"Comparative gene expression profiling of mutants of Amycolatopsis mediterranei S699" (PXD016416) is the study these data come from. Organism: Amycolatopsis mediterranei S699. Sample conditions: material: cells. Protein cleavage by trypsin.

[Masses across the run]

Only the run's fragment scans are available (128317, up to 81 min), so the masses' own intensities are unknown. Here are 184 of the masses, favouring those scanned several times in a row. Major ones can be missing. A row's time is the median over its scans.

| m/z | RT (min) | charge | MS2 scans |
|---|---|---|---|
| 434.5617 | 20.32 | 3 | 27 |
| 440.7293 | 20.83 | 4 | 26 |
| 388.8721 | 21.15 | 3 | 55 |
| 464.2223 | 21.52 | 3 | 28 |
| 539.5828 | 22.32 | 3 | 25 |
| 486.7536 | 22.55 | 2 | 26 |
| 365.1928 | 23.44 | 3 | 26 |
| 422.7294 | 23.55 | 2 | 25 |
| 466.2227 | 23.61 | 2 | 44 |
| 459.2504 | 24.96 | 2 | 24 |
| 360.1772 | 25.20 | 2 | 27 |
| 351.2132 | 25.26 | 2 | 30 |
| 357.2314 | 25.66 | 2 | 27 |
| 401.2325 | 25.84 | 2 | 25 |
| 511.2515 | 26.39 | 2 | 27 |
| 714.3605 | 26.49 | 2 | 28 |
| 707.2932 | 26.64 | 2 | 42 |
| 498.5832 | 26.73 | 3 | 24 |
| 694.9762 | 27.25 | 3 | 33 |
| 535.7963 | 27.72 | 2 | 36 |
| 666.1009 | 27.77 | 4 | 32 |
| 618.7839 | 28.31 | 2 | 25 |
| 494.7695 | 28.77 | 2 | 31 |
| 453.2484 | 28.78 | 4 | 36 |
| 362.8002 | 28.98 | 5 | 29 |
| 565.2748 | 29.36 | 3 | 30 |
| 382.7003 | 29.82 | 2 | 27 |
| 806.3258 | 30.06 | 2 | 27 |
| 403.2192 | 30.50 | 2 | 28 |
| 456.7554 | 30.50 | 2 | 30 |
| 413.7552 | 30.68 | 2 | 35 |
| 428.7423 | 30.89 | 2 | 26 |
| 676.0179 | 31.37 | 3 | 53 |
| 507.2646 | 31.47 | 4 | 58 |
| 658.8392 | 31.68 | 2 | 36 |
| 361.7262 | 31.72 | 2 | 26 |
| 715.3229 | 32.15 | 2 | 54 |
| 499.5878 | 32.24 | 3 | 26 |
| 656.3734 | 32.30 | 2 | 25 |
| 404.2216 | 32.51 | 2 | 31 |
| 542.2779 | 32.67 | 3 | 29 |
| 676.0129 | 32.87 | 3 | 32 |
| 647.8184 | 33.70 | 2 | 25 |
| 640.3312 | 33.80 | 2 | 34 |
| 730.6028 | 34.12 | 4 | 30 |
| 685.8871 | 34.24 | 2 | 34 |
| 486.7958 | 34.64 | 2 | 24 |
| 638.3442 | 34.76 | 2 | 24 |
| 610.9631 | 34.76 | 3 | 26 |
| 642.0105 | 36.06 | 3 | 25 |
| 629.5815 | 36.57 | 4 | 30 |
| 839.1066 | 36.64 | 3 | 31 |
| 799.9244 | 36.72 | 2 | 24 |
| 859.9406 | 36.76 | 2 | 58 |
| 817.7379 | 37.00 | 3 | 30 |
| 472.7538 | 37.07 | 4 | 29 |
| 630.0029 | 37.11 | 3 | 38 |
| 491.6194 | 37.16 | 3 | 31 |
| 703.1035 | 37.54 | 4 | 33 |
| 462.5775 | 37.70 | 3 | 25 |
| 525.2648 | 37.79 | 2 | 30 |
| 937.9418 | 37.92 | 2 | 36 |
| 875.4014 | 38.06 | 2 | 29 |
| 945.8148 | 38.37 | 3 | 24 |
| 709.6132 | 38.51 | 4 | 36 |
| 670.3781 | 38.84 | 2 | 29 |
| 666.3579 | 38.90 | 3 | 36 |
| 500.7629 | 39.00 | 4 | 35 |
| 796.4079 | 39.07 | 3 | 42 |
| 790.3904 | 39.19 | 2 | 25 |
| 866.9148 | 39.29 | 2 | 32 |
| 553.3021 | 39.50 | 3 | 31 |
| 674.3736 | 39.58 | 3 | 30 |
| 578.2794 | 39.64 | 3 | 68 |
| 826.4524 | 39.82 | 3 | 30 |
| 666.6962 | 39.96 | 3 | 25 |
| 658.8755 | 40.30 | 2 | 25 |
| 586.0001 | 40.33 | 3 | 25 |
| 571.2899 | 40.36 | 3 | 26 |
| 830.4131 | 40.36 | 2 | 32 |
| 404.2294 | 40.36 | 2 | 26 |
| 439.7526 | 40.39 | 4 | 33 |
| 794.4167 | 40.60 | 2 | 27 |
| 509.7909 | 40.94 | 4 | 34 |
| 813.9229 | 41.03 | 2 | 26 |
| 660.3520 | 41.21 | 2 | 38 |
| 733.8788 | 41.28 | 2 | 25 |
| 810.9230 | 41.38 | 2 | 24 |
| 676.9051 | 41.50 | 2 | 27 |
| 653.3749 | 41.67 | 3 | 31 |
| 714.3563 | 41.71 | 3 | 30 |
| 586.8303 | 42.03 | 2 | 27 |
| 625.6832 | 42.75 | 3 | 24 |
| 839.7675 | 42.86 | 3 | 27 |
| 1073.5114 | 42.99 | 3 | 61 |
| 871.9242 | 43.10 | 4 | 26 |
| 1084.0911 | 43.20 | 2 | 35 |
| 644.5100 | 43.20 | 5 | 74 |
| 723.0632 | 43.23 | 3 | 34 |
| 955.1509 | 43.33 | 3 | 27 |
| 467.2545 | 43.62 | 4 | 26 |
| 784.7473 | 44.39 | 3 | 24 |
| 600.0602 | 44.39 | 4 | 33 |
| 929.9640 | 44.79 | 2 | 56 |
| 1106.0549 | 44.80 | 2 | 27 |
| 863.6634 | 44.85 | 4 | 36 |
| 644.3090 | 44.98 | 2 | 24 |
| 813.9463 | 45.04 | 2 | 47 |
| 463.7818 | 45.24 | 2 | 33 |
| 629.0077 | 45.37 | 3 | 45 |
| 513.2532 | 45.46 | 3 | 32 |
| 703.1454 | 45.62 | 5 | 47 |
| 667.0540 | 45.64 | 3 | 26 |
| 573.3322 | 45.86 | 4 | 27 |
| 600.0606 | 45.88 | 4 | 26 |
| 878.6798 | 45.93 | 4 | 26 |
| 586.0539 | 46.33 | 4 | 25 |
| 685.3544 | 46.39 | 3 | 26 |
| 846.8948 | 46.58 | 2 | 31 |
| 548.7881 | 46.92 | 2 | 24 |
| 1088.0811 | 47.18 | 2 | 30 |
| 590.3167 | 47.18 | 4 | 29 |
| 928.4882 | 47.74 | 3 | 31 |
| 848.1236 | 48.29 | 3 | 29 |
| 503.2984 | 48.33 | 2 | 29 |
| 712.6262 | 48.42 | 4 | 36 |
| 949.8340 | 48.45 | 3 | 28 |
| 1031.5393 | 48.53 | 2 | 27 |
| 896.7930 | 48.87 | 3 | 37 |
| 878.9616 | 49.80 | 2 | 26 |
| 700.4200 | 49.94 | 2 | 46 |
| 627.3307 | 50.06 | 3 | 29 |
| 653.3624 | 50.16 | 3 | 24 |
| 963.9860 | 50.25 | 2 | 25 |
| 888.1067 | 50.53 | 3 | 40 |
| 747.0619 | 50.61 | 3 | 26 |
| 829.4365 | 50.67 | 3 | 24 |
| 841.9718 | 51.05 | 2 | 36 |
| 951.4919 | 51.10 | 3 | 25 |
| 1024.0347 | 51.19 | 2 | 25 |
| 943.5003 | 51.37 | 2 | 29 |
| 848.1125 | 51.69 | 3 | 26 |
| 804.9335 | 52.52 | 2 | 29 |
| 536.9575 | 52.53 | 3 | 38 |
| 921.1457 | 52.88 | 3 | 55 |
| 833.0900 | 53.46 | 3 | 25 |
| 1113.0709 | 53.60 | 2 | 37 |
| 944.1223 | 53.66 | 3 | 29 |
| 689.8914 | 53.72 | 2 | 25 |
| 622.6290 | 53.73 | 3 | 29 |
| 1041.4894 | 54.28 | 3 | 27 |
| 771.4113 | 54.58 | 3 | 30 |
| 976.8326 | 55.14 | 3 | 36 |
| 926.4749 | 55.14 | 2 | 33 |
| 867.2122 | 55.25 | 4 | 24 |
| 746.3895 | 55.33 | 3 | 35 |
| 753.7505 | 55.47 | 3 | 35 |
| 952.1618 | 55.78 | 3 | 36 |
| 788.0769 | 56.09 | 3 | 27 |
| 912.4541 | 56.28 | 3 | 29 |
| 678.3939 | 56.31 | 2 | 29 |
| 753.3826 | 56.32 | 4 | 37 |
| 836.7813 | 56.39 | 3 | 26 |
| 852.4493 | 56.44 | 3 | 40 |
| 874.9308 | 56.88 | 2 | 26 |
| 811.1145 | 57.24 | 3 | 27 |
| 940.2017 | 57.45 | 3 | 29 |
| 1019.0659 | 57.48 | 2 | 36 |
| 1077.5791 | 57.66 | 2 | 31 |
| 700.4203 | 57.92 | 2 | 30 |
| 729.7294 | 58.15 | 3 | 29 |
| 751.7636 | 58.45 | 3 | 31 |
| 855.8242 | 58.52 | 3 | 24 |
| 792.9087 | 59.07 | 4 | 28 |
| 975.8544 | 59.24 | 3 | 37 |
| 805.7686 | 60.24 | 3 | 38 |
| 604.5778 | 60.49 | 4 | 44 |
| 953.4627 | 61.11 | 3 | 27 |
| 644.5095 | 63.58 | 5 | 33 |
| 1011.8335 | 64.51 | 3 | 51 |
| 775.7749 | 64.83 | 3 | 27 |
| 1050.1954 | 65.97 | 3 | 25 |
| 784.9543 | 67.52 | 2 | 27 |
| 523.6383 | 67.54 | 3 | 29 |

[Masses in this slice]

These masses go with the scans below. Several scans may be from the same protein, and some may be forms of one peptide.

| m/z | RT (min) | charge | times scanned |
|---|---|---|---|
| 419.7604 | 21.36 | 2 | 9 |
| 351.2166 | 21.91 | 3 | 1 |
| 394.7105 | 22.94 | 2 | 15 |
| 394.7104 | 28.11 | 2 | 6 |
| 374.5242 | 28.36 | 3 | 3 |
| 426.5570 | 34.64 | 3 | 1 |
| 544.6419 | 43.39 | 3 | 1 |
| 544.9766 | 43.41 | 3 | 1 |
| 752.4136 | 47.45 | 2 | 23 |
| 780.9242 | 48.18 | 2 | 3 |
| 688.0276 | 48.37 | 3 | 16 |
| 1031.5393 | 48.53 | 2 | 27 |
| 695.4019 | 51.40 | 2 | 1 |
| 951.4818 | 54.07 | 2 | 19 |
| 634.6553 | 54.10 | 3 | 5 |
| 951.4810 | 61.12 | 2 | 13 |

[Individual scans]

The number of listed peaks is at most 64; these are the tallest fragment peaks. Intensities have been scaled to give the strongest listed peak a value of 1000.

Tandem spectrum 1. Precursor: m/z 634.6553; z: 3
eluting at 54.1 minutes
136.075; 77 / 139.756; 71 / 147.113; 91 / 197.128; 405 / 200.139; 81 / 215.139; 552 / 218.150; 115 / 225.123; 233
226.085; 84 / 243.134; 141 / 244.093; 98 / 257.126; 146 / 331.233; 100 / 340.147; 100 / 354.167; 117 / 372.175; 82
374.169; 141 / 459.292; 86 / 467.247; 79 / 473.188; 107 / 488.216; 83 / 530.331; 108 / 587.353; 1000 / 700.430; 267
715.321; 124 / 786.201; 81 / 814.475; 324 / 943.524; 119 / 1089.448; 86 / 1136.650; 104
Likeliest peptide: EIELDDPFENLGAQLAK
Confidence in the match: confident
Protein: Chaperonin GroEL (groEL, A0A9R0U687)
Marked peaks: 147.113 is y1, 218.150 is y2, 331.233 is y3, 459.292 is y4, 530.331 is y5, 587.353 is y6, 700.430 is y7, 814.475 is y8, 943.524 is y9, 243.134 is b2, 372.175 is b3, 715.321 is b6, 200.139 is y2-H2O, 225.123 is b2-H2O, 354.167 is b3-H2O, 467.247 is b4-H2O, 215.139 is a2, 244.093 is int EN, 257.126 is int GAQ, 374.169 is int PFE, 473.188 is int ELDD, 488.216 is int PFEN

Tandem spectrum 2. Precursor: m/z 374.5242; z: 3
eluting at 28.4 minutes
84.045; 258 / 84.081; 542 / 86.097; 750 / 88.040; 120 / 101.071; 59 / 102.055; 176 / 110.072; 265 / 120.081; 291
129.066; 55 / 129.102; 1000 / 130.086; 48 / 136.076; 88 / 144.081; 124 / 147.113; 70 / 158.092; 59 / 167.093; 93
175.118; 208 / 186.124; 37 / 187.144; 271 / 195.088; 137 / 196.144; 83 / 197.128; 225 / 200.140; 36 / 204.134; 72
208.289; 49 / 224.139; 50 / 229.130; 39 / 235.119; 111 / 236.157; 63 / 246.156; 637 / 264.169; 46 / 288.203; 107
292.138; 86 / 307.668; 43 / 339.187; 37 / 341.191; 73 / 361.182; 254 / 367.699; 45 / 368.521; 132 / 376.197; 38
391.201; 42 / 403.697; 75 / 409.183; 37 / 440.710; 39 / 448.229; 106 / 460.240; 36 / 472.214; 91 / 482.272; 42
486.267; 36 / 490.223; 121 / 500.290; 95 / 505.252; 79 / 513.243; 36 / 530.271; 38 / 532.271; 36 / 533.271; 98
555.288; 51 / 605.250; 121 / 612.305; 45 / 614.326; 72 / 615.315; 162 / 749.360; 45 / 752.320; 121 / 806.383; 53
Likeliest peptide: QIKFDEDAR
Confidence in the match: confident
Protein: Chaperonin GroEL (groEL, A0A9R0U687)
Marked peaks: 175.118 is y1, 246.156 is y2, 361.182 is y3, 490.223 is y4, 605.250 is y5, 752.320 is y6, 440.710 is y7++, 158.092 is y1-NH3, 229.130 is y2-NH3, 472.214 is y4-H2O, 224.139 is b2-H2O, 500.290 is b4-NH3, 614.326 is b5-H2O, 615.315 is b5-NH3, 307.668 is b5-H2O++, 101.071 is a1, 368.521 is precursor-H2O+++, 84.045 is imm E-H2O, 84.081 is imm K-NH3, 86.097 is imm L/I, 88.040 is imm D, 102.055 is imm E, 120.081 is imm F

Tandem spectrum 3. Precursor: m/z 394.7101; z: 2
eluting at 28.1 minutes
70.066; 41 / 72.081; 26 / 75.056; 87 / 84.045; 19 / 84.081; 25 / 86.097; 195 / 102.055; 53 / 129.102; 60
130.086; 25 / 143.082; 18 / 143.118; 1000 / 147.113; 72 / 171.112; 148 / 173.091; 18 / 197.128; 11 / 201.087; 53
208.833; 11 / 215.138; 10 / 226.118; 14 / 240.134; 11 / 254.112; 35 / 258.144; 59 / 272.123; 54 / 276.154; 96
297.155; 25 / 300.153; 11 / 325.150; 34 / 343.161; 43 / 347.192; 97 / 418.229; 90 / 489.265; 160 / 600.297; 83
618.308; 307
Likeliest peptide: GIEAAAEK
Confidence in the match: confident
Protein: Chaperonin GroEL (groEL, A0A9R0U687)
Marked peaks: 147.113 is y1, 276.154 is y2, 347.192 is y3, 418.229 is y4, 489.265 is y5, 618.308 is y6, 171.112 is b2, 300.153 is b3, 129.102 is y1-H2O, 130.086 is y1-NH3, 258.144 is y2-H2O, 600.297 is y6-H2O, 143.118 is a2, 143.082 is int AA, 173.091 is int EA-CO, 201.087 is int EA, 254.112 is int EAA-H2O, 272.123 is int EAA, 343.161 is int EAAA, 84.045 is imm E-H2O, 84.081 is imm K-NH3, 86.097 is imm L/I, 102.055 is imm E

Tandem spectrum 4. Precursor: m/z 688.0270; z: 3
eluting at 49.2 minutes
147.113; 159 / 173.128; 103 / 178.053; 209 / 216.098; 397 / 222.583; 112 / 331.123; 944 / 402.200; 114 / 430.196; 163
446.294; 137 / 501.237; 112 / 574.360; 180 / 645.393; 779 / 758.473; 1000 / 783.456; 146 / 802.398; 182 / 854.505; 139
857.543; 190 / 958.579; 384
Likeliest peptide: TNDVAGDGTTTATVLAQSLVK
Confidence in the match: confident
Protein: Chaperonin GroEL (groEL, A0A9R0U687)
Marked peaks: 147.113 is y1, 446.294 is y4, 574.360 is y5, 645.393 is y6, 758.473 is y7, 857.543 is y8, 958.579 is y9, 216.098 is b2, 331.123 is b3, 430.196 is b4, 501.237 is b5, 402.200 is a4

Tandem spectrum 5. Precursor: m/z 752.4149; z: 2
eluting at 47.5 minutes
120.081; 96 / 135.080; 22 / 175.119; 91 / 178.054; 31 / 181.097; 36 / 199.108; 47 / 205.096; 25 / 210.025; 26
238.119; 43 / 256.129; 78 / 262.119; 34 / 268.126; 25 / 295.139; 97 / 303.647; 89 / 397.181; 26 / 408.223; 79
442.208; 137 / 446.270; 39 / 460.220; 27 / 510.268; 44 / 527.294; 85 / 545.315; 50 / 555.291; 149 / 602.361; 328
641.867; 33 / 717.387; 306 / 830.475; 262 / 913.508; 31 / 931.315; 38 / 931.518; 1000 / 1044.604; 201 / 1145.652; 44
Likeliest peptide: FGGPTITLDGVTVAR
Confidence in the match: confident
Protein: Chaperonin GroEL (groEL, A0A9R0U687)
Marked peaks: 175.119 is y1, 446.270 is y4, 602.361 is y6, 717.387 is y7, 830.475 is y8, 931.518 is y9, 1044.604 is y10, 1145.652 is y11, 205.096 is b2, 262.119 is b3, 460.220 is b5, 913.508 is y9-H2O, 442.208 is b5-H2O, 555.291 is b6-H2O, 181.097 is int PT-H2O, 199.108 is int PT, 238.119 is int GPT-H2O, 256.129 is int GPT, 120.081 is imm F

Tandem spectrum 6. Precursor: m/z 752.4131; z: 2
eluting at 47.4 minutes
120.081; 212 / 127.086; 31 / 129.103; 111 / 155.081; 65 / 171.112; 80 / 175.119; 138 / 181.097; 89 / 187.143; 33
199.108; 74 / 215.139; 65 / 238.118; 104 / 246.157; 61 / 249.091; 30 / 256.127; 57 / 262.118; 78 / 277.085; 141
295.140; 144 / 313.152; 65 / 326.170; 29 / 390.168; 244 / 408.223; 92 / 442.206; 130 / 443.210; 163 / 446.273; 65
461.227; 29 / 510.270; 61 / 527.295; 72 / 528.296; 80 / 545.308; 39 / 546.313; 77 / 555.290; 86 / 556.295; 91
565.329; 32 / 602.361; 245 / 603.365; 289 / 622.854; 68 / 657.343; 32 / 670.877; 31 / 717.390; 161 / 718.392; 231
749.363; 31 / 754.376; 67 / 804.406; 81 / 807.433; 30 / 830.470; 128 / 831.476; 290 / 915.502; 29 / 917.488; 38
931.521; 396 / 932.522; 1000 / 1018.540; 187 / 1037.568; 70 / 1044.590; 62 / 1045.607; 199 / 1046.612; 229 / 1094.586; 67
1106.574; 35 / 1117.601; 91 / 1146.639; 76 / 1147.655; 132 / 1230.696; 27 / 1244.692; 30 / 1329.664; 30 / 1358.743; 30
Same precursor as scan 5 and at about the same time. Recurring here: scan 5's b3, y1, y4, y6, y7, y8, y9 and y10.
Likeliest peptide: FGGPTITLDGVTVAR
Confidence in the match: confident
Protein: Chaperonin GroEL (groEL, A0A9R0U687)
Marked peaks: 175.119 is y1, 246.157 is y2, 446.273 is y4, 602.361 is y6, 717.390 is y7, 830.470 is y8, 931.521 is y9, 1044.590 is y10, 262.118 is b3, 442.206 is b5-H2O, 555.290 is b6-H2O, 238.118 is int GPT-H2O, 256.127 is int GPT, 313.152 is int GGPT, 120.081 is imm F

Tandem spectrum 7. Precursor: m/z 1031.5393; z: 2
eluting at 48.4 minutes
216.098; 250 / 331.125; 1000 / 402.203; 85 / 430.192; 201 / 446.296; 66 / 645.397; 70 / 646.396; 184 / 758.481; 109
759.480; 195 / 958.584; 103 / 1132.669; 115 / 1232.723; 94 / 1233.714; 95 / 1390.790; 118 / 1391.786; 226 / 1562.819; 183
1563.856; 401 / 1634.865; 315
The same neutral mass as scan 4, at another charge. The peaks in common include scan 4's b2, b3, b4, y4, y6, y7 and y9.
Likeliest peptide: TNDVAGDGTTTATVLAQSLVK
Confidence in the match: probable
Protein: Chaperonin GroEL (groEL, A0A9R0U687)
Marked peaks: 446.296 is y4, 645.397 is y6, 758.481 is y7, 958.584 is y9, 216.098 is b2, 331.125 is b3, 430.192 is b4

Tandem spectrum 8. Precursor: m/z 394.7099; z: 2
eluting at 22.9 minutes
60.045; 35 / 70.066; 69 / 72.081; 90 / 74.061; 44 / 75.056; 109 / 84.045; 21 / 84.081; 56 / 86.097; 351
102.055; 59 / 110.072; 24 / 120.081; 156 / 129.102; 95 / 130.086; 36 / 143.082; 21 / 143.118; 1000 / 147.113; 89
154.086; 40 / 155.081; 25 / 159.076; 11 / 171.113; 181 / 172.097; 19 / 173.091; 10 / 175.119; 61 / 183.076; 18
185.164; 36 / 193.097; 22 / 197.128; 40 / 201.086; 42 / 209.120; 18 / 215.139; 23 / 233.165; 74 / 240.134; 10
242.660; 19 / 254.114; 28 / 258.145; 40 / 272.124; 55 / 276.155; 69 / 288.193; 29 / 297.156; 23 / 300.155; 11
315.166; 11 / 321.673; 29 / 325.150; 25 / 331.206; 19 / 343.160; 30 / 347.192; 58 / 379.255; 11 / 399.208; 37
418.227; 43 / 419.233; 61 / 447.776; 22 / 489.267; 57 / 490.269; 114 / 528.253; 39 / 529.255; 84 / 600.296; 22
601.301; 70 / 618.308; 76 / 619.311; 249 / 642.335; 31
Same precursor as scan 3, but 5 min earlier. The peaks in common include scan 3's b2, b3, y1, y2, y3, y4, y5 and y6.
Likeliest peptide: GIEAAAEK
Confidence in the match: confident
Protein: Chaperonin GroEL (groEL, A0A9R0U687)
Marked peaks: 147.113 is y1, 276.155 is y2, 347.192 is y3, 418.227 is y4, 489.267 is y5, 618.308 is y6, 171.113 is b2, 300.155 is b3, 129.102 is y1-H2O, 130.086 is y1-NH3, 258.145 is y2-H2O, 600.296 is y6-H2O, 143.118 is a2, 143.082 is int AA, 173.091 is int EA-CO, 183.076 is int EA-H2O, 201.086 is int EA, 254.114 is int EAA-H2O, 272.124 is int EAA, 343.160 is int EAAA, 84.045 is imm E-H2O, 84.081 is imm K-NH3, 86.097 is imm L/I, 102.055 is imm E

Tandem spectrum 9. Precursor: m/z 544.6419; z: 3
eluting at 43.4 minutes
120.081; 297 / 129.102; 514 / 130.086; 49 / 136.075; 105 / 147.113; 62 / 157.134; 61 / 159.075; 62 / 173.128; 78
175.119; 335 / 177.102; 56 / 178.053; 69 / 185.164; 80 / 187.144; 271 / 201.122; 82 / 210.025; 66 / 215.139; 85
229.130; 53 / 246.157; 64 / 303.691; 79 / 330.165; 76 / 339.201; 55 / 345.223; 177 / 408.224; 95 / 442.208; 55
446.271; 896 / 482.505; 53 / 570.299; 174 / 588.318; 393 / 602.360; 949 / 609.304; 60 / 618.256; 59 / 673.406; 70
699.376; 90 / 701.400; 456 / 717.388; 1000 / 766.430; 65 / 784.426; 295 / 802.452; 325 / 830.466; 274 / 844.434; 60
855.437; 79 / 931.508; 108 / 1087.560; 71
Against scan 5, this peptide measures about 128.09 Da heavier. Shared peaks include scan 5's y1, y4, y6, y7, y8 and y9. Moved by the same mass: that scan's b5 to 588.318 (b6 here).
Likeliest peptide: KFGGPTITLDGVTVAR
Confidence in the match: confident
Protein: Chaperonin GroEL (groEL, A0A9R0U687)
Marked peaks: 175.119 is y1, 246.157 is y2, 345.223 is y3, 446.271 is y4, 602.360 is y6, 717.388 is y7, 830.466 is y8, 931.508 is y9, 588.318 is b6, 701.400 is b7, 802.452 is b8, 1087.560 is b11, 229.130 is y2-NH3, 699.376 is y7-H2O, 570.299 is b6-H2O, 784.426 is b8-H2O, 673.406 is a7, 173.128 is int VT-CO, 187.144 is int TI-CO, 201.122 is int VT, 215.139 is int TI, 330.165 is int TLD, 120.081 is imm F

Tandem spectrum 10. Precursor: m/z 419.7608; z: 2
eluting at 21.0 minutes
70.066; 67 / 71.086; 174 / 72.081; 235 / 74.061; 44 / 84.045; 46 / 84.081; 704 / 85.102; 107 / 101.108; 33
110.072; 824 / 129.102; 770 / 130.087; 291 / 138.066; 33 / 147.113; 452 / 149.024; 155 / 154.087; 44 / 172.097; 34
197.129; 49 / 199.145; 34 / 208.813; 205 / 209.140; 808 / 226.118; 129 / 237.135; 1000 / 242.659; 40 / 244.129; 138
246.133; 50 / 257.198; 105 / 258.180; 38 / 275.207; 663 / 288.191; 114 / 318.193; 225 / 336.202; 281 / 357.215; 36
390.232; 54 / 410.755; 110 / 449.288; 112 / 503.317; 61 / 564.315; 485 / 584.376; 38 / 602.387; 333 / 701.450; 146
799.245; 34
Likeliest peptide: HVVLDKK
Confidence in the match: confident
Protein: Chaperonin GroEL (groEL, A0A9R0U687)
Marked peaks: 147.113 is y1, 275.207 is y2, 390.232 is y3, 503.317 is y4, 602.387 is y5, 701.450 is y6, 237.135 is b2, 336.202 is b3, 449.288 is b4, 564.315 is b5, 129.102 is y1-H2O, 130.087 is y1-NH3, 257.198 is y2-H2O, 258.180 is y2-NH3, 584.376 is y5-H2O, 318.193 is b3-H2O, 209.140 is a2, 410.755 is precursor-H2O++, 199.145 is int VV, 244.129 is int DK, 357.215 is int LDK, 72.081 is imm V, 84.081 is imm K-NH3, 101.108 is imm K, 110.072 is imm H

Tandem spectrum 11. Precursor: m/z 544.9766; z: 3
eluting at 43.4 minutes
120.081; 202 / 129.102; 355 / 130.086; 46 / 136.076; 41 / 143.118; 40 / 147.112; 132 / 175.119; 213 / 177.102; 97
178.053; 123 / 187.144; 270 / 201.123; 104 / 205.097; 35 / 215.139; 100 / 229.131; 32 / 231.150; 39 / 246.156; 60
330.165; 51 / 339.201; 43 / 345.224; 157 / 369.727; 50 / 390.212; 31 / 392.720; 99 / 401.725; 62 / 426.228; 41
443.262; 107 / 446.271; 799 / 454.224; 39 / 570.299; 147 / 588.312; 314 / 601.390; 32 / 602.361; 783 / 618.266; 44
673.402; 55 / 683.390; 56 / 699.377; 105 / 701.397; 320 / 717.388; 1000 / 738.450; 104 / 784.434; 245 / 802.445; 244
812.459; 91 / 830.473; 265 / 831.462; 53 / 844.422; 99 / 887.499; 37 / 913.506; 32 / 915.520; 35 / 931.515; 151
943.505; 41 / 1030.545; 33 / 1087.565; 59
Likeliest peptide: KFGGPTITLDGVTVAR isolated at M+1
Confidence in the match: confident
Protein: Chaperonin GroEL (groEL, A0A9R0U687)
Marked peaks: 175.119 is y1, 246.156 is y2, 345.224 is y3, 446.271 is y4, 602.361 is y6, 717.388 is y7, 830.473 is y8, 931.515 is y9, 390.212 is b4, 588.312 is b6, 701.397 is b7, 802.445 is b8, 401.725 is b8++, 915.520 is b9, 229.131 is y2-NH3, 699.377 is y7-H2O, 812.459 is y8-H2O, 913.506 is y9-H2O, 570.299 is b6-H2O, 683.390 is b7-H2O, 784.434 is b8-H2O, 392.720 is b8-H2O++, 673.402 is a7, 177.102 is int FG-CO, 187.144 is int TI-CO, 201.123 is int VT, 205.097 is int FG, 215.139 is int TI, 330.165 is int TLD, 120.081 is imm F

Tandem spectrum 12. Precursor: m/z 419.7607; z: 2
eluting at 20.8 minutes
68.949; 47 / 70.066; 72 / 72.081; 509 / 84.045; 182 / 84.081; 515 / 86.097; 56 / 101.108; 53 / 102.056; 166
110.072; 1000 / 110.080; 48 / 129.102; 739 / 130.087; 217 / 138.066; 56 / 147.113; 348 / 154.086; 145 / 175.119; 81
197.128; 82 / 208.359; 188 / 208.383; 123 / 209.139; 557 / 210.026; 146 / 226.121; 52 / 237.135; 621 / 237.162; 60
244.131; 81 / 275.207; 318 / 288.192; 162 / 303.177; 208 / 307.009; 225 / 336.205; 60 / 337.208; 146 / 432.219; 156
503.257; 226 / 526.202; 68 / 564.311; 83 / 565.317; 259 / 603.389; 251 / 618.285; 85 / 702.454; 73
Same precursor as scan 10 and at about the same time. Recurring here: scan 10's b2, b3, b5, y1 and y2.
Likeliest peptide: HVVLDKK
Confidence in the match: probable
Protein: Chaperonin GroEL (groEL, A0A9R0U687)
Marked peaks: 147.113 is y1, 275.207 is y2, 237.135 is b2, 336.205 is b3, 564.311 is b5, 129.102 is y1-H2O, 130.087 is y1-NH3, 209.139 is a2, 244.131 is int DK, 72.081 is imm V, 84.081 is imm K-NH3, 86.097 is imm L/I, 101.108 is imm K, 110.072 is imm H

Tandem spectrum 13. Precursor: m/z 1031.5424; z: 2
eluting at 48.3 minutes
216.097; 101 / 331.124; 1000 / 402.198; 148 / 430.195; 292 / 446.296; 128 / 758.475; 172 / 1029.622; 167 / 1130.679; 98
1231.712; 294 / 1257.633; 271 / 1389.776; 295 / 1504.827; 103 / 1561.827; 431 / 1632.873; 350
The same precursor as scan 7 and at about the same time. Recurring here: that scan's b2, b3, b4, y4 and y7.
Likeliest peptide: TNDVAGDGTTTATVLAQSLVK
Confidence in the match: confident
Protein: Chaperonin GroEL (groEL, A0A9R0U687)
Marked peaks: 446.296 is y4, 758.475 is y7, 1029.622 is y10, 1130.679 is y11, 1231.712 is y12, 1389.776 is y14, 1504.827 is y15, 1561.827 is y16, 1632.873 is y17, 216.097 is b2, 331.124 is b3, 430.195 is b4, 402.198 is a4

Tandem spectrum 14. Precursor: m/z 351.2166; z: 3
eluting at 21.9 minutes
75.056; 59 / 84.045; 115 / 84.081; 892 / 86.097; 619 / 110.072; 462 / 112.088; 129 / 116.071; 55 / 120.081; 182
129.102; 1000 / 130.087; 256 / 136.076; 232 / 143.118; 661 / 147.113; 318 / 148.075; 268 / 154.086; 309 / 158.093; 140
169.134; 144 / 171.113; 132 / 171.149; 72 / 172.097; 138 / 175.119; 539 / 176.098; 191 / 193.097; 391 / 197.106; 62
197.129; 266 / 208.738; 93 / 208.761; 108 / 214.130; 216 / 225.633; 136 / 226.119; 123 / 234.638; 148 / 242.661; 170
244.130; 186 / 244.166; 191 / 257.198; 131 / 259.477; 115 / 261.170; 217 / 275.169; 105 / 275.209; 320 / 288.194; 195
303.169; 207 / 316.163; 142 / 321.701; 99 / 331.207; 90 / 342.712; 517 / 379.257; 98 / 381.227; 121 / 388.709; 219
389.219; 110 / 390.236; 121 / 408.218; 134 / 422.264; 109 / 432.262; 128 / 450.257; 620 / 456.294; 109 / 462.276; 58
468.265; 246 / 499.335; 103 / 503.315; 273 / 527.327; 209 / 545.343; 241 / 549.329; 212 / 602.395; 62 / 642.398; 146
Relative to scan 10, this peptide measures about 213.12 Da heavier. Shared peaks include that scan's y1, y2, y3, y4 and y5. Moved by the same mass: scan 10's b2 to 450.257 (b4 here), b3 to 549.329 (b5 here).
Likeliest peptide: GRHVVLDKK
Confidence in the match: confident
Protein: Chaperonin GroEL (groEL, A0A9R0U687)
Marked peaks: 147.113 is y1, 275.209 is y2, 390.236 is y3, 503.315 is y4, 602.395 is y5, 214.130 is b2, 176.098 is b3++, 450.257 is b4, 225.633 is b4++, 549.329 is b5, 275.169 is b5++, 389.219 is b7++, 129.102 is y1-H2O, 130.087 is y1-NH3, 257.198 is y2-H2O, 342.712 is y6-NH3++, 197.106 is b2-NH3, 422.264 is a4, 84.081 is imm K-NH3, 86.097 is imm L/I, 110.072 is imm H, 112.088 is imm R-NH3

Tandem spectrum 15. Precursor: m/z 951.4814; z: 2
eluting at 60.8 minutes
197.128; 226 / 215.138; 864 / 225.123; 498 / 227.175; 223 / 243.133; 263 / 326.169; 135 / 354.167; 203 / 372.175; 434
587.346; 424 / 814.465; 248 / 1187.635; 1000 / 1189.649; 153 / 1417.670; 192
Same neutral mass as scan 1, in a different charge state, but 7 min later. Shared peaks include scan 1's b2, b3, y6 and y8.
Likeliest peptide: EIELDDPFENLGAQLAK
Confidence in the match: probable
Protein: Chaperonin GroEL (groEL, A0A9R0U687)
Marked peaks: 587.346 is y6, 814.465 is y8, 1187.635 is y11, 1417.670 is y13, 243.133 is b2, 372.175 is b3, 225.123 is b2-H2O, 354.167 is b3-H2O, 215.138 is a2

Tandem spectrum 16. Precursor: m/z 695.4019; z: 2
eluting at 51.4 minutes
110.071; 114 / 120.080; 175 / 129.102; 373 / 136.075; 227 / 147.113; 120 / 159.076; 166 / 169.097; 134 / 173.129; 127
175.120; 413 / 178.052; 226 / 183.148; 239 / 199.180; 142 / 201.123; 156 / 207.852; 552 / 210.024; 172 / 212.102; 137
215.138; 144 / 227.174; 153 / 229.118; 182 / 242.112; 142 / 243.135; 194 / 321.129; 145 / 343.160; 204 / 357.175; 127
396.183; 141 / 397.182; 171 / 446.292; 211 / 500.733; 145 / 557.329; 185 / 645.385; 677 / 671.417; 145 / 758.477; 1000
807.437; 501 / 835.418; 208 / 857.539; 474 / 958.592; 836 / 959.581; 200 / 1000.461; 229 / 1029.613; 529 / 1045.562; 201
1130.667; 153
Relative to scan 4, the neutral mass is about 672.27 Da lighter. Recurring here: that scan's y1, y4, y6, y7, y8 and y9.
Likeliest peptide: GTTTATVLAQSLVK
Confidence in the match: confident
Protein: Chaperonin GroEL (groEL, A0A9R0U687)
Marked peaks: 147.113 is y1, 446.292 is y4, 645.385 is y6, 758.477 is y7, 857.539 is y8, 958.592 is y9, 1029.613 is y10, 1130.667 is y11, 159.076 is b2, 129.102 is y1-H2O, 557.329 is y5-NH3, 242.112 is b3-H2O, 343.160 is b4-H2O, 173.129 is int TV-CO, 201.123 is int TV

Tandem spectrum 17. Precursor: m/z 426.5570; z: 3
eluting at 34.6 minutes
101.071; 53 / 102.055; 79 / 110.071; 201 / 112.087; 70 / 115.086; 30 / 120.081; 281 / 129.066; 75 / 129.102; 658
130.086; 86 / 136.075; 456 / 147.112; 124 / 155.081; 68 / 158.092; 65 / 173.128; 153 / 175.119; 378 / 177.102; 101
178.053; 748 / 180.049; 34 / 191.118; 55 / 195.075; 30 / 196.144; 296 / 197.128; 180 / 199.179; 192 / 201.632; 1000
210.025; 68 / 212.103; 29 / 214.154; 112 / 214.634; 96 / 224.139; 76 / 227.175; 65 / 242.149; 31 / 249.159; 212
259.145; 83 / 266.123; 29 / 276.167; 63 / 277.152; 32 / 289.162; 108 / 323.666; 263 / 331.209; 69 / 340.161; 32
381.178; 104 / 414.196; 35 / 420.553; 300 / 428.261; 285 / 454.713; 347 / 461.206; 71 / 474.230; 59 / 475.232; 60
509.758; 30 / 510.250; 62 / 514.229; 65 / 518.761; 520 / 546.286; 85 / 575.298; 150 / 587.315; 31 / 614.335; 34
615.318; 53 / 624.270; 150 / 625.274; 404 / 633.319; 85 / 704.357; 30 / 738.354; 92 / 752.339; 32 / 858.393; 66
Likeliest peptide: QIKFDEDARR
Confidence in the match: confident
Protein: Chaperonin GroEL (groEL, A0A9R0U687)
Marked peaks: 175.119 is y1, 201.632 is y3++, 259.145 is y4++, 323.666 is y5++, 381.178 is y6++, 454.713 is y7++, 518.761 is y8++, 575.298 is y9++, 242.149 is b2, 474.230 is b8++, 158.092 is y1-NH3, 509.758 is y8-H2O++, 510.250 is y8-NH3++, 224.139 is b2-H2O, 858.393 is b7-H2O, 101.071 is a1, 214.154 is a2, 420.553 is precursor-H2O+++, 102.055 is imm E, 112.087 is imm R-NH3, 120.081 is imm F

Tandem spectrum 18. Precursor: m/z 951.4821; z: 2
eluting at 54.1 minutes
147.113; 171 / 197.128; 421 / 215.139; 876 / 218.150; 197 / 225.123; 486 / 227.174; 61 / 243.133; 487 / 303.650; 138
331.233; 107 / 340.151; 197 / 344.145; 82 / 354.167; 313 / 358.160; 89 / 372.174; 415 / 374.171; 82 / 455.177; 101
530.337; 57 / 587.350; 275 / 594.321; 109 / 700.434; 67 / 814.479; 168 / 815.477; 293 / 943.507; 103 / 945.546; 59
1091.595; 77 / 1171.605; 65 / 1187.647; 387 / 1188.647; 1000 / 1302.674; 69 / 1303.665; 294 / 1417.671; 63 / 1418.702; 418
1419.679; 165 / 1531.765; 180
Same precursor as scan 15, but 7 min earlier. Recurring here: that scan's b2, b3, y6, y8, y11 and y13.
Likeliest peptide: EIELDDPFENLGAQLAK
Confidence in the match: confident
Protein: Chaperonin GroEL (groEL, A0A9R0U687)
Marked peaks: 147.113 is y1, 218.150 is y2, 331.233 is y3, 530.337 is y5, 587.350 is y6, 700.434 is y7, 814.479 is y8, 943.507 is y9, 1187.647 is y11, 594.321 is y11++, 1302.674 is y12, 1417.671 is y13, 243.133 is b2, 372.174 is b3, 225.123 is b2-H2O, 354.167 is b3-H2O, 215.139 is a2, 340.151 is int ELD-H2O, 344.145 is int LDD, 358.160 is int ELD, 374.171 is int PFE

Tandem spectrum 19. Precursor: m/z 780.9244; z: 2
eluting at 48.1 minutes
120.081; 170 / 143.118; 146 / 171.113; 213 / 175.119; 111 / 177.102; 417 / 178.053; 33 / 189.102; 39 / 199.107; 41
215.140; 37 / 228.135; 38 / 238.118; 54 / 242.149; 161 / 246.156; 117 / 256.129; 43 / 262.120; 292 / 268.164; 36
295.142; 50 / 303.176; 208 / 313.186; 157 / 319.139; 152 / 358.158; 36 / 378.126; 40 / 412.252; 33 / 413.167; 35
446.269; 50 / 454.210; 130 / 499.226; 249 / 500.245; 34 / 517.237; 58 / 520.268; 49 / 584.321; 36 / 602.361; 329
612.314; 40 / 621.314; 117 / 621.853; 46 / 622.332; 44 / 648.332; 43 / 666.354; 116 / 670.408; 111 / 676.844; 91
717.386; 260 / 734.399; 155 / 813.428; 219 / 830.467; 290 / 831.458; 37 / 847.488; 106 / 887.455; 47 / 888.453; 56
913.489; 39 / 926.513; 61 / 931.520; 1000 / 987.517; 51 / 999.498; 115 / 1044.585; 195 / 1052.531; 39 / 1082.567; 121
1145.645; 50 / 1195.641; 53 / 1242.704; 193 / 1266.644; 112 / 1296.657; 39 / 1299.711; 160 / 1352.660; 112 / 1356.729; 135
Relative to scan 5, the neutral mass is about 57.02 Da heavier. The peaks in common include that scan's y1, y4, y6, y7, y8, y9, y10 and y11. Shifted by that mass: scan 5's b2 to 262.120, b3 to 319.139, b5 to 517.237.
Likeliest peptide: [Carbamidomethyl]-FGGPTITLDGVTVAR
Confidence in the match: probable
Protein: Chaperonin GroEL (groEL, A0A9R0U687)
Marked peaks: 175.119 is y1, 246.156 is y2, 446.269 is y4, 602.361 is y6, 717.386 is y7, 830.467 is y8, 931.520 is y9, 1044.585 is y10, 1145.645 is y11, 1242.704 is y12, 621.853 is y12++, 1299.711 is y13, 1356.729 is y14, 262.120 is b2, 319.139 is b3, 517.237 is b5, 499.226 is b5-H2O, 612.314 is b6-H2O, 177.102 is a1, 143.118 is int VA-CO, 171.113 is int VA, 199.107 is int PT, 215.140 is int TI, 238.118 is int GPT-H2O, 256.129 is int GPT, 120.081 is imm F

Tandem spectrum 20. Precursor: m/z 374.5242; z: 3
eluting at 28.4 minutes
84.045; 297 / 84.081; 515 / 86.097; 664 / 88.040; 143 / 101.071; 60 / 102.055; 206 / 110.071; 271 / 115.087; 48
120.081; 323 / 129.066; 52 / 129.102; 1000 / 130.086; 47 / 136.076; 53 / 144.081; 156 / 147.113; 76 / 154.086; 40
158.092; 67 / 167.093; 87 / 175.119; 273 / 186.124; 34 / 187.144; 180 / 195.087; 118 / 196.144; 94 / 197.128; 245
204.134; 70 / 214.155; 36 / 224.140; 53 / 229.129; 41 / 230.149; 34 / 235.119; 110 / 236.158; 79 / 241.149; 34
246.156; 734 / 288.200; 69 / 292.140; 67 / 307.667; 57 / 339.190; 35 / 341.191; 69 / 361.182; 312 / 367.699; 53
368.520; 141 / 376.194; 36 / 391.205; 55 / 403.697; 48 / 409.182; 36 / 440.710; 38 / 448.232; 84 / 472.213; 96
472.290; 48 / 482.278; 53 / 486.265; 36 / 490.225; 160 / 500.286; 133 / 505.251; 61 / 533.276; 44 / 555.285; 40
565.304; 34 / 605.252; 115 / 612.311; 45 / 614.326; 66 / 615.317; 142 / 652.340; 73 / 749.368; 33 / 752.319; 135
The same precursor as scan 2 and at about the same time. The peaks in common include that scan's y1, y2, y3, y4, y5, y6 and y7++.
Likeliest peptide: QIKFDEDAR
Confidence in the match: confident
Protein: Chaperonin GroEL (groEL, A0A9R0U687)
Marked peaks: 175.119 is y1, 246.156 is y2, 361.182 is y3, 490.225 is y4, 605.252 is y5, 752.319 is y6, 440.710 is y7++, 158.092 is y1-NH3, 229.129 is y2-NH3, 472.213 is y4-H2O, 224.140 is b2-H2O, 500.286 is b4-NH3, 614.326 is b5-H2O, 615.317 is b5-NH3, 307.667 is b5-H2O++, 101.071 is a1, 214.155 is a2, 368.520 is precursor-H2O+++, 84.045 is imm E-H2O, 84.081 is imm K-NH3, 86.097 is imm L/I, 88.040 is imm D, 102.055 is imm E, 120.081 is imm F

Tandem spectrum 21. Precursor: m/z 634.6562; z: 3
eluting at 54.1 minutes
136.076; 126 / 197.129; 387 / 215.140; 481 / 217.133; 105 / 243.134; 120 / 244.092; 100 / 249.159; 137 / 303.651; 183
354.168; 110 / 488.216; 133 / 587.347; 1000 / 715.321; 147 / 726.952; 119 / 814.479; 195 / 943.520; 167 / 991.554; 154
Same neutral mass as scan 15, in a different charge state, but 7 min earlier. Recurring here: that scan's b2, y6 and y8.
Likeliest peptide: EIELDDPFENLGAQLAK
Confidence in the match: probable
Protein: Chaperonin GroEL (groEL, A0A9R0U687)
Marked peaks: 587.347 is y6, 814.479 is y8, 943.520 is y9, 243.134 is b2, 715.321 is b6, 354.168 is b3-H2O, 215.140 is a2, 244.092 is int EN, 488.216 is int PFEN

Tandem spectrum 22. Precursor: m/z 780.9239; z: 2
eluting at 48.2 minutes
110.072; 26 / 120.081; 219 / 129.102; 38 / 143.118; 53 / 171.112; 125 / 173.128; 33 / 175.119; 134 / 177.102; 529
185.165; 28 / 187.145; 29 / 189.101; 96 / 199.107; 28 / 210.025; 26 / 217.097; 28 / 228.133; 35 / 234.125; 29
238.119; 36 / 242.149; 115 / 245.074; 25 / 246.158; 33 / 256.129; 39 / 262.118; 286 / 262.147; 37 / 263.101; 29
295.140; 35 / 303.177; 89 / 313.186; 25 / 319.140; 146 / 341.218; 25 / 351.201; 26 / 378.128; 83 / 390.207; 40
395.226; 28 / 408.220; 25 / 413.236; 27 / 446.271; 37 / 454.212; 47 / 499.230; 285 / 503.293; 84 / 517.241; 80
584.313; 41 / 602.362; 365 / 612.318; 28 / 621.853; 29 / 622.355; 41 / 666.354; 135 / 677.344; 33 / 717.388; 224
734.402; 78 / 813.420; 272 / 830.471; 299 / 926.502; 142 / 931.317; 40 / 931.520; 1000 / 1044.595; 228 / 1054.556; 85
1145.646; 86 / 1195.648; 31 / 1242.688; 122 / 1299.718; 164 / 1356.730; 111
The same precursor as scan 19 and at about the same time. Recurring here: that scan's y8, y9, y10, y11, y12, y12++, y13 and y14.
Likeliest peptide: [Carbamidomethyl]-FGGPTITLDGVTVAR
Confidence in the match: probable
Protein: Chaperonin GroEL (groEL, A0A9R0U687)
Marked peaks: 175.119 is y1, 246.158 is y2, 446.271 is y4, 602.362 is y6, 717.388 is y7, 830.471 is y8, 931.520 is y9, 1044.595 is y10, 1145.646 is y11, 1242.688 is y12, 621.853 is y12++, 1299.718 is y13, 1356.730 is y14, 262.118 is b2, 319.140 is b3, 517.241 is b5, 499.230 is b5-H2O, 612.318 is b6-H2O, 177.102 is a1, 234.125 is a2, 143.118 is int VA-CO, 171.112 is int VA, 199.107 is int PT, 238.119 is int GPT-H2O, 256.129 is int GPT, 413.236 is int PTIT, 120.081 is imm F, 622.355 is y12++ isotope

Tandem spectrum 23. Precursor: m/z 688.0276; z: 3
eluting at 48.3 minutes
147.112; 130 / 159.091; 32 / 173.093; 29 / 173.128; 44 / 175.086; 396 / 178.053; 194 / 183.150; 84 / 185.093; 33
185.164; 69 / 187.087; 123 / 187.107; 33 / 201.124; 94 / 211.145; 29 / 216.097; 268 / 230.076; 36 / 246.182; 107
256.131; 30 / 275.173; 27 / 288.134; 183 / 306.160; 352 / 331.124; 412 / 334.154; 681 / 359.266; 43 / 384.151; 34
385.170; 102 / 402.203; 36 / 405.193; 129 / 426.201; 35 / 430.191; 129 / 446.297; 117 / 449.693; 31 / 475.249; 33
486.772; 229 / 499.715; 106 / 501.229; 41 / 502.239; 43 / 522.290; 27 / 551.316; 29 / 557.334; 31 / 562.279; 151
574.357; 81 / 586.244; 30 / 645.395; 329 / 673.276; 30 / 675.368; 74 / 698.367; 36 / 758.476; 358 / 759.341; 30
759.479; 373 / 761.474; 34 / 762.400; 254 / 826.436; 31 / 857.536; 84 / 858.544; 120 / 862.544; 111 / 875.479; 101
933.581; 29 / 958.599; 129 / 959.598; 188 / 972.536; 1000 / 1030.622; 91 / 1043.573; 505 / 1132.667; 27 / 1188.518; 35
Same precursor as scan 4. Recurring here: that scan's b5, y1, y4, y5, y6, y7, y8 and y9.
Likeliest peptide: TNDVAGDGTTTATVLAQSLVK
Confidence in the match: confident
Protein: Chaperonin GroEL (groEL, A0A9R0U687)
Marked peaks: 147.112 is y1, 246.182 is y2, 359.266 is y3, 446.297 is y4, 574.357 is y5, 645.395 is y6, 758.476 is y7, 857.536 is y8, 958.599 is y9, 216.097 is b2, 331.124 is b3, 430.191 is b4, 501.229 is b5, 673.276 is b7, 557.334 is y5-NH3, 230.076 is int GDG
Looks chimeric with: FWAPLSLSAEQK/2 at m/z 688.86, with 275.173 is y2, 334.154 is b2, 405.193 is b3, 475.249 is y4, 562.279 is y5, 675.368 is y6, 762.400 is y7, 875.479 is y8, 972.536 is y9, 1043.573 is y10

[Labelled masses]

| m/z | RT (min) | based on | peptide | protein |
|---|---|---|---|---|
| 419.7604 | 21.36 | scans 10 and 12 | HVVLDKK | groEL |
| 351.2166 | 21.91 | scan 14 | GRHVVLDKK | groEL |
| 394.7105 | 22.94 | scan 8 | GIEAAAEK | groEL |
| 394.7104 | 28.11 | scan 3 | GIEAAAEK | groEL |
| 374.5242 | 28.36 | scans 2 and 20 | QIKFDEDAR | groEL |
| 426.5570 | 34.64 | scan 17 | QIKFDEDARR | groEL |
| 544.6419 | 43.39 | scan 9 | KFGGPTITLDGVTVAR | groEL |
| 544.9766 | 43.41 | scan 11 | KFGGPTITLDGVTVAR isolated at M+1 | groEL |
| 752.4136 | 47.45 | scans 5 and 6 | FGGPTITLDGVTVAR | groEL |
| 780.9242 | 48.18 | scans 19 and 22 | [Carbamidomethyl]-FGGPTITLDGVTVAR | groEL |
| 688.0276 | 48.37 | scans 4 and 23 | TNDVAGDGTTTATVLAQSLVK | groEL |
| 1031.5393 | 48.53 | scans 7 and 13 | TNDVAGDGTTTATVLAQSLVK | groEL |
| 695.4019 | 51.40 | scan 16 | GTTTATVLAQSLVK | groEL |
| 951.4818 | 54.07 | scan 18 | EIELDDPFENLGAQLAK | groEL |
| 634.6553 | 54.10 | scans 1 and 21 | EIELDDPFENLGAQLAK | groEL |
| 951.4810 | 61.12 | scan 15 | EIELDDPFENLGAQLAK | groEL |

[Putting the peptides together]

- Scans 1, 2, 3, 4, 5, 6, 7, 8, 9, 10, 11, 12, 13, 14, 15, 16, 17, 18, 19, 20, 21, 22 and 23: 10 peptides of Chaperonin GroEL (groEL, A0A9R0U687). These scans cover residues 4-13, 34-74, 80-100 and 118-125 of its 537 residues.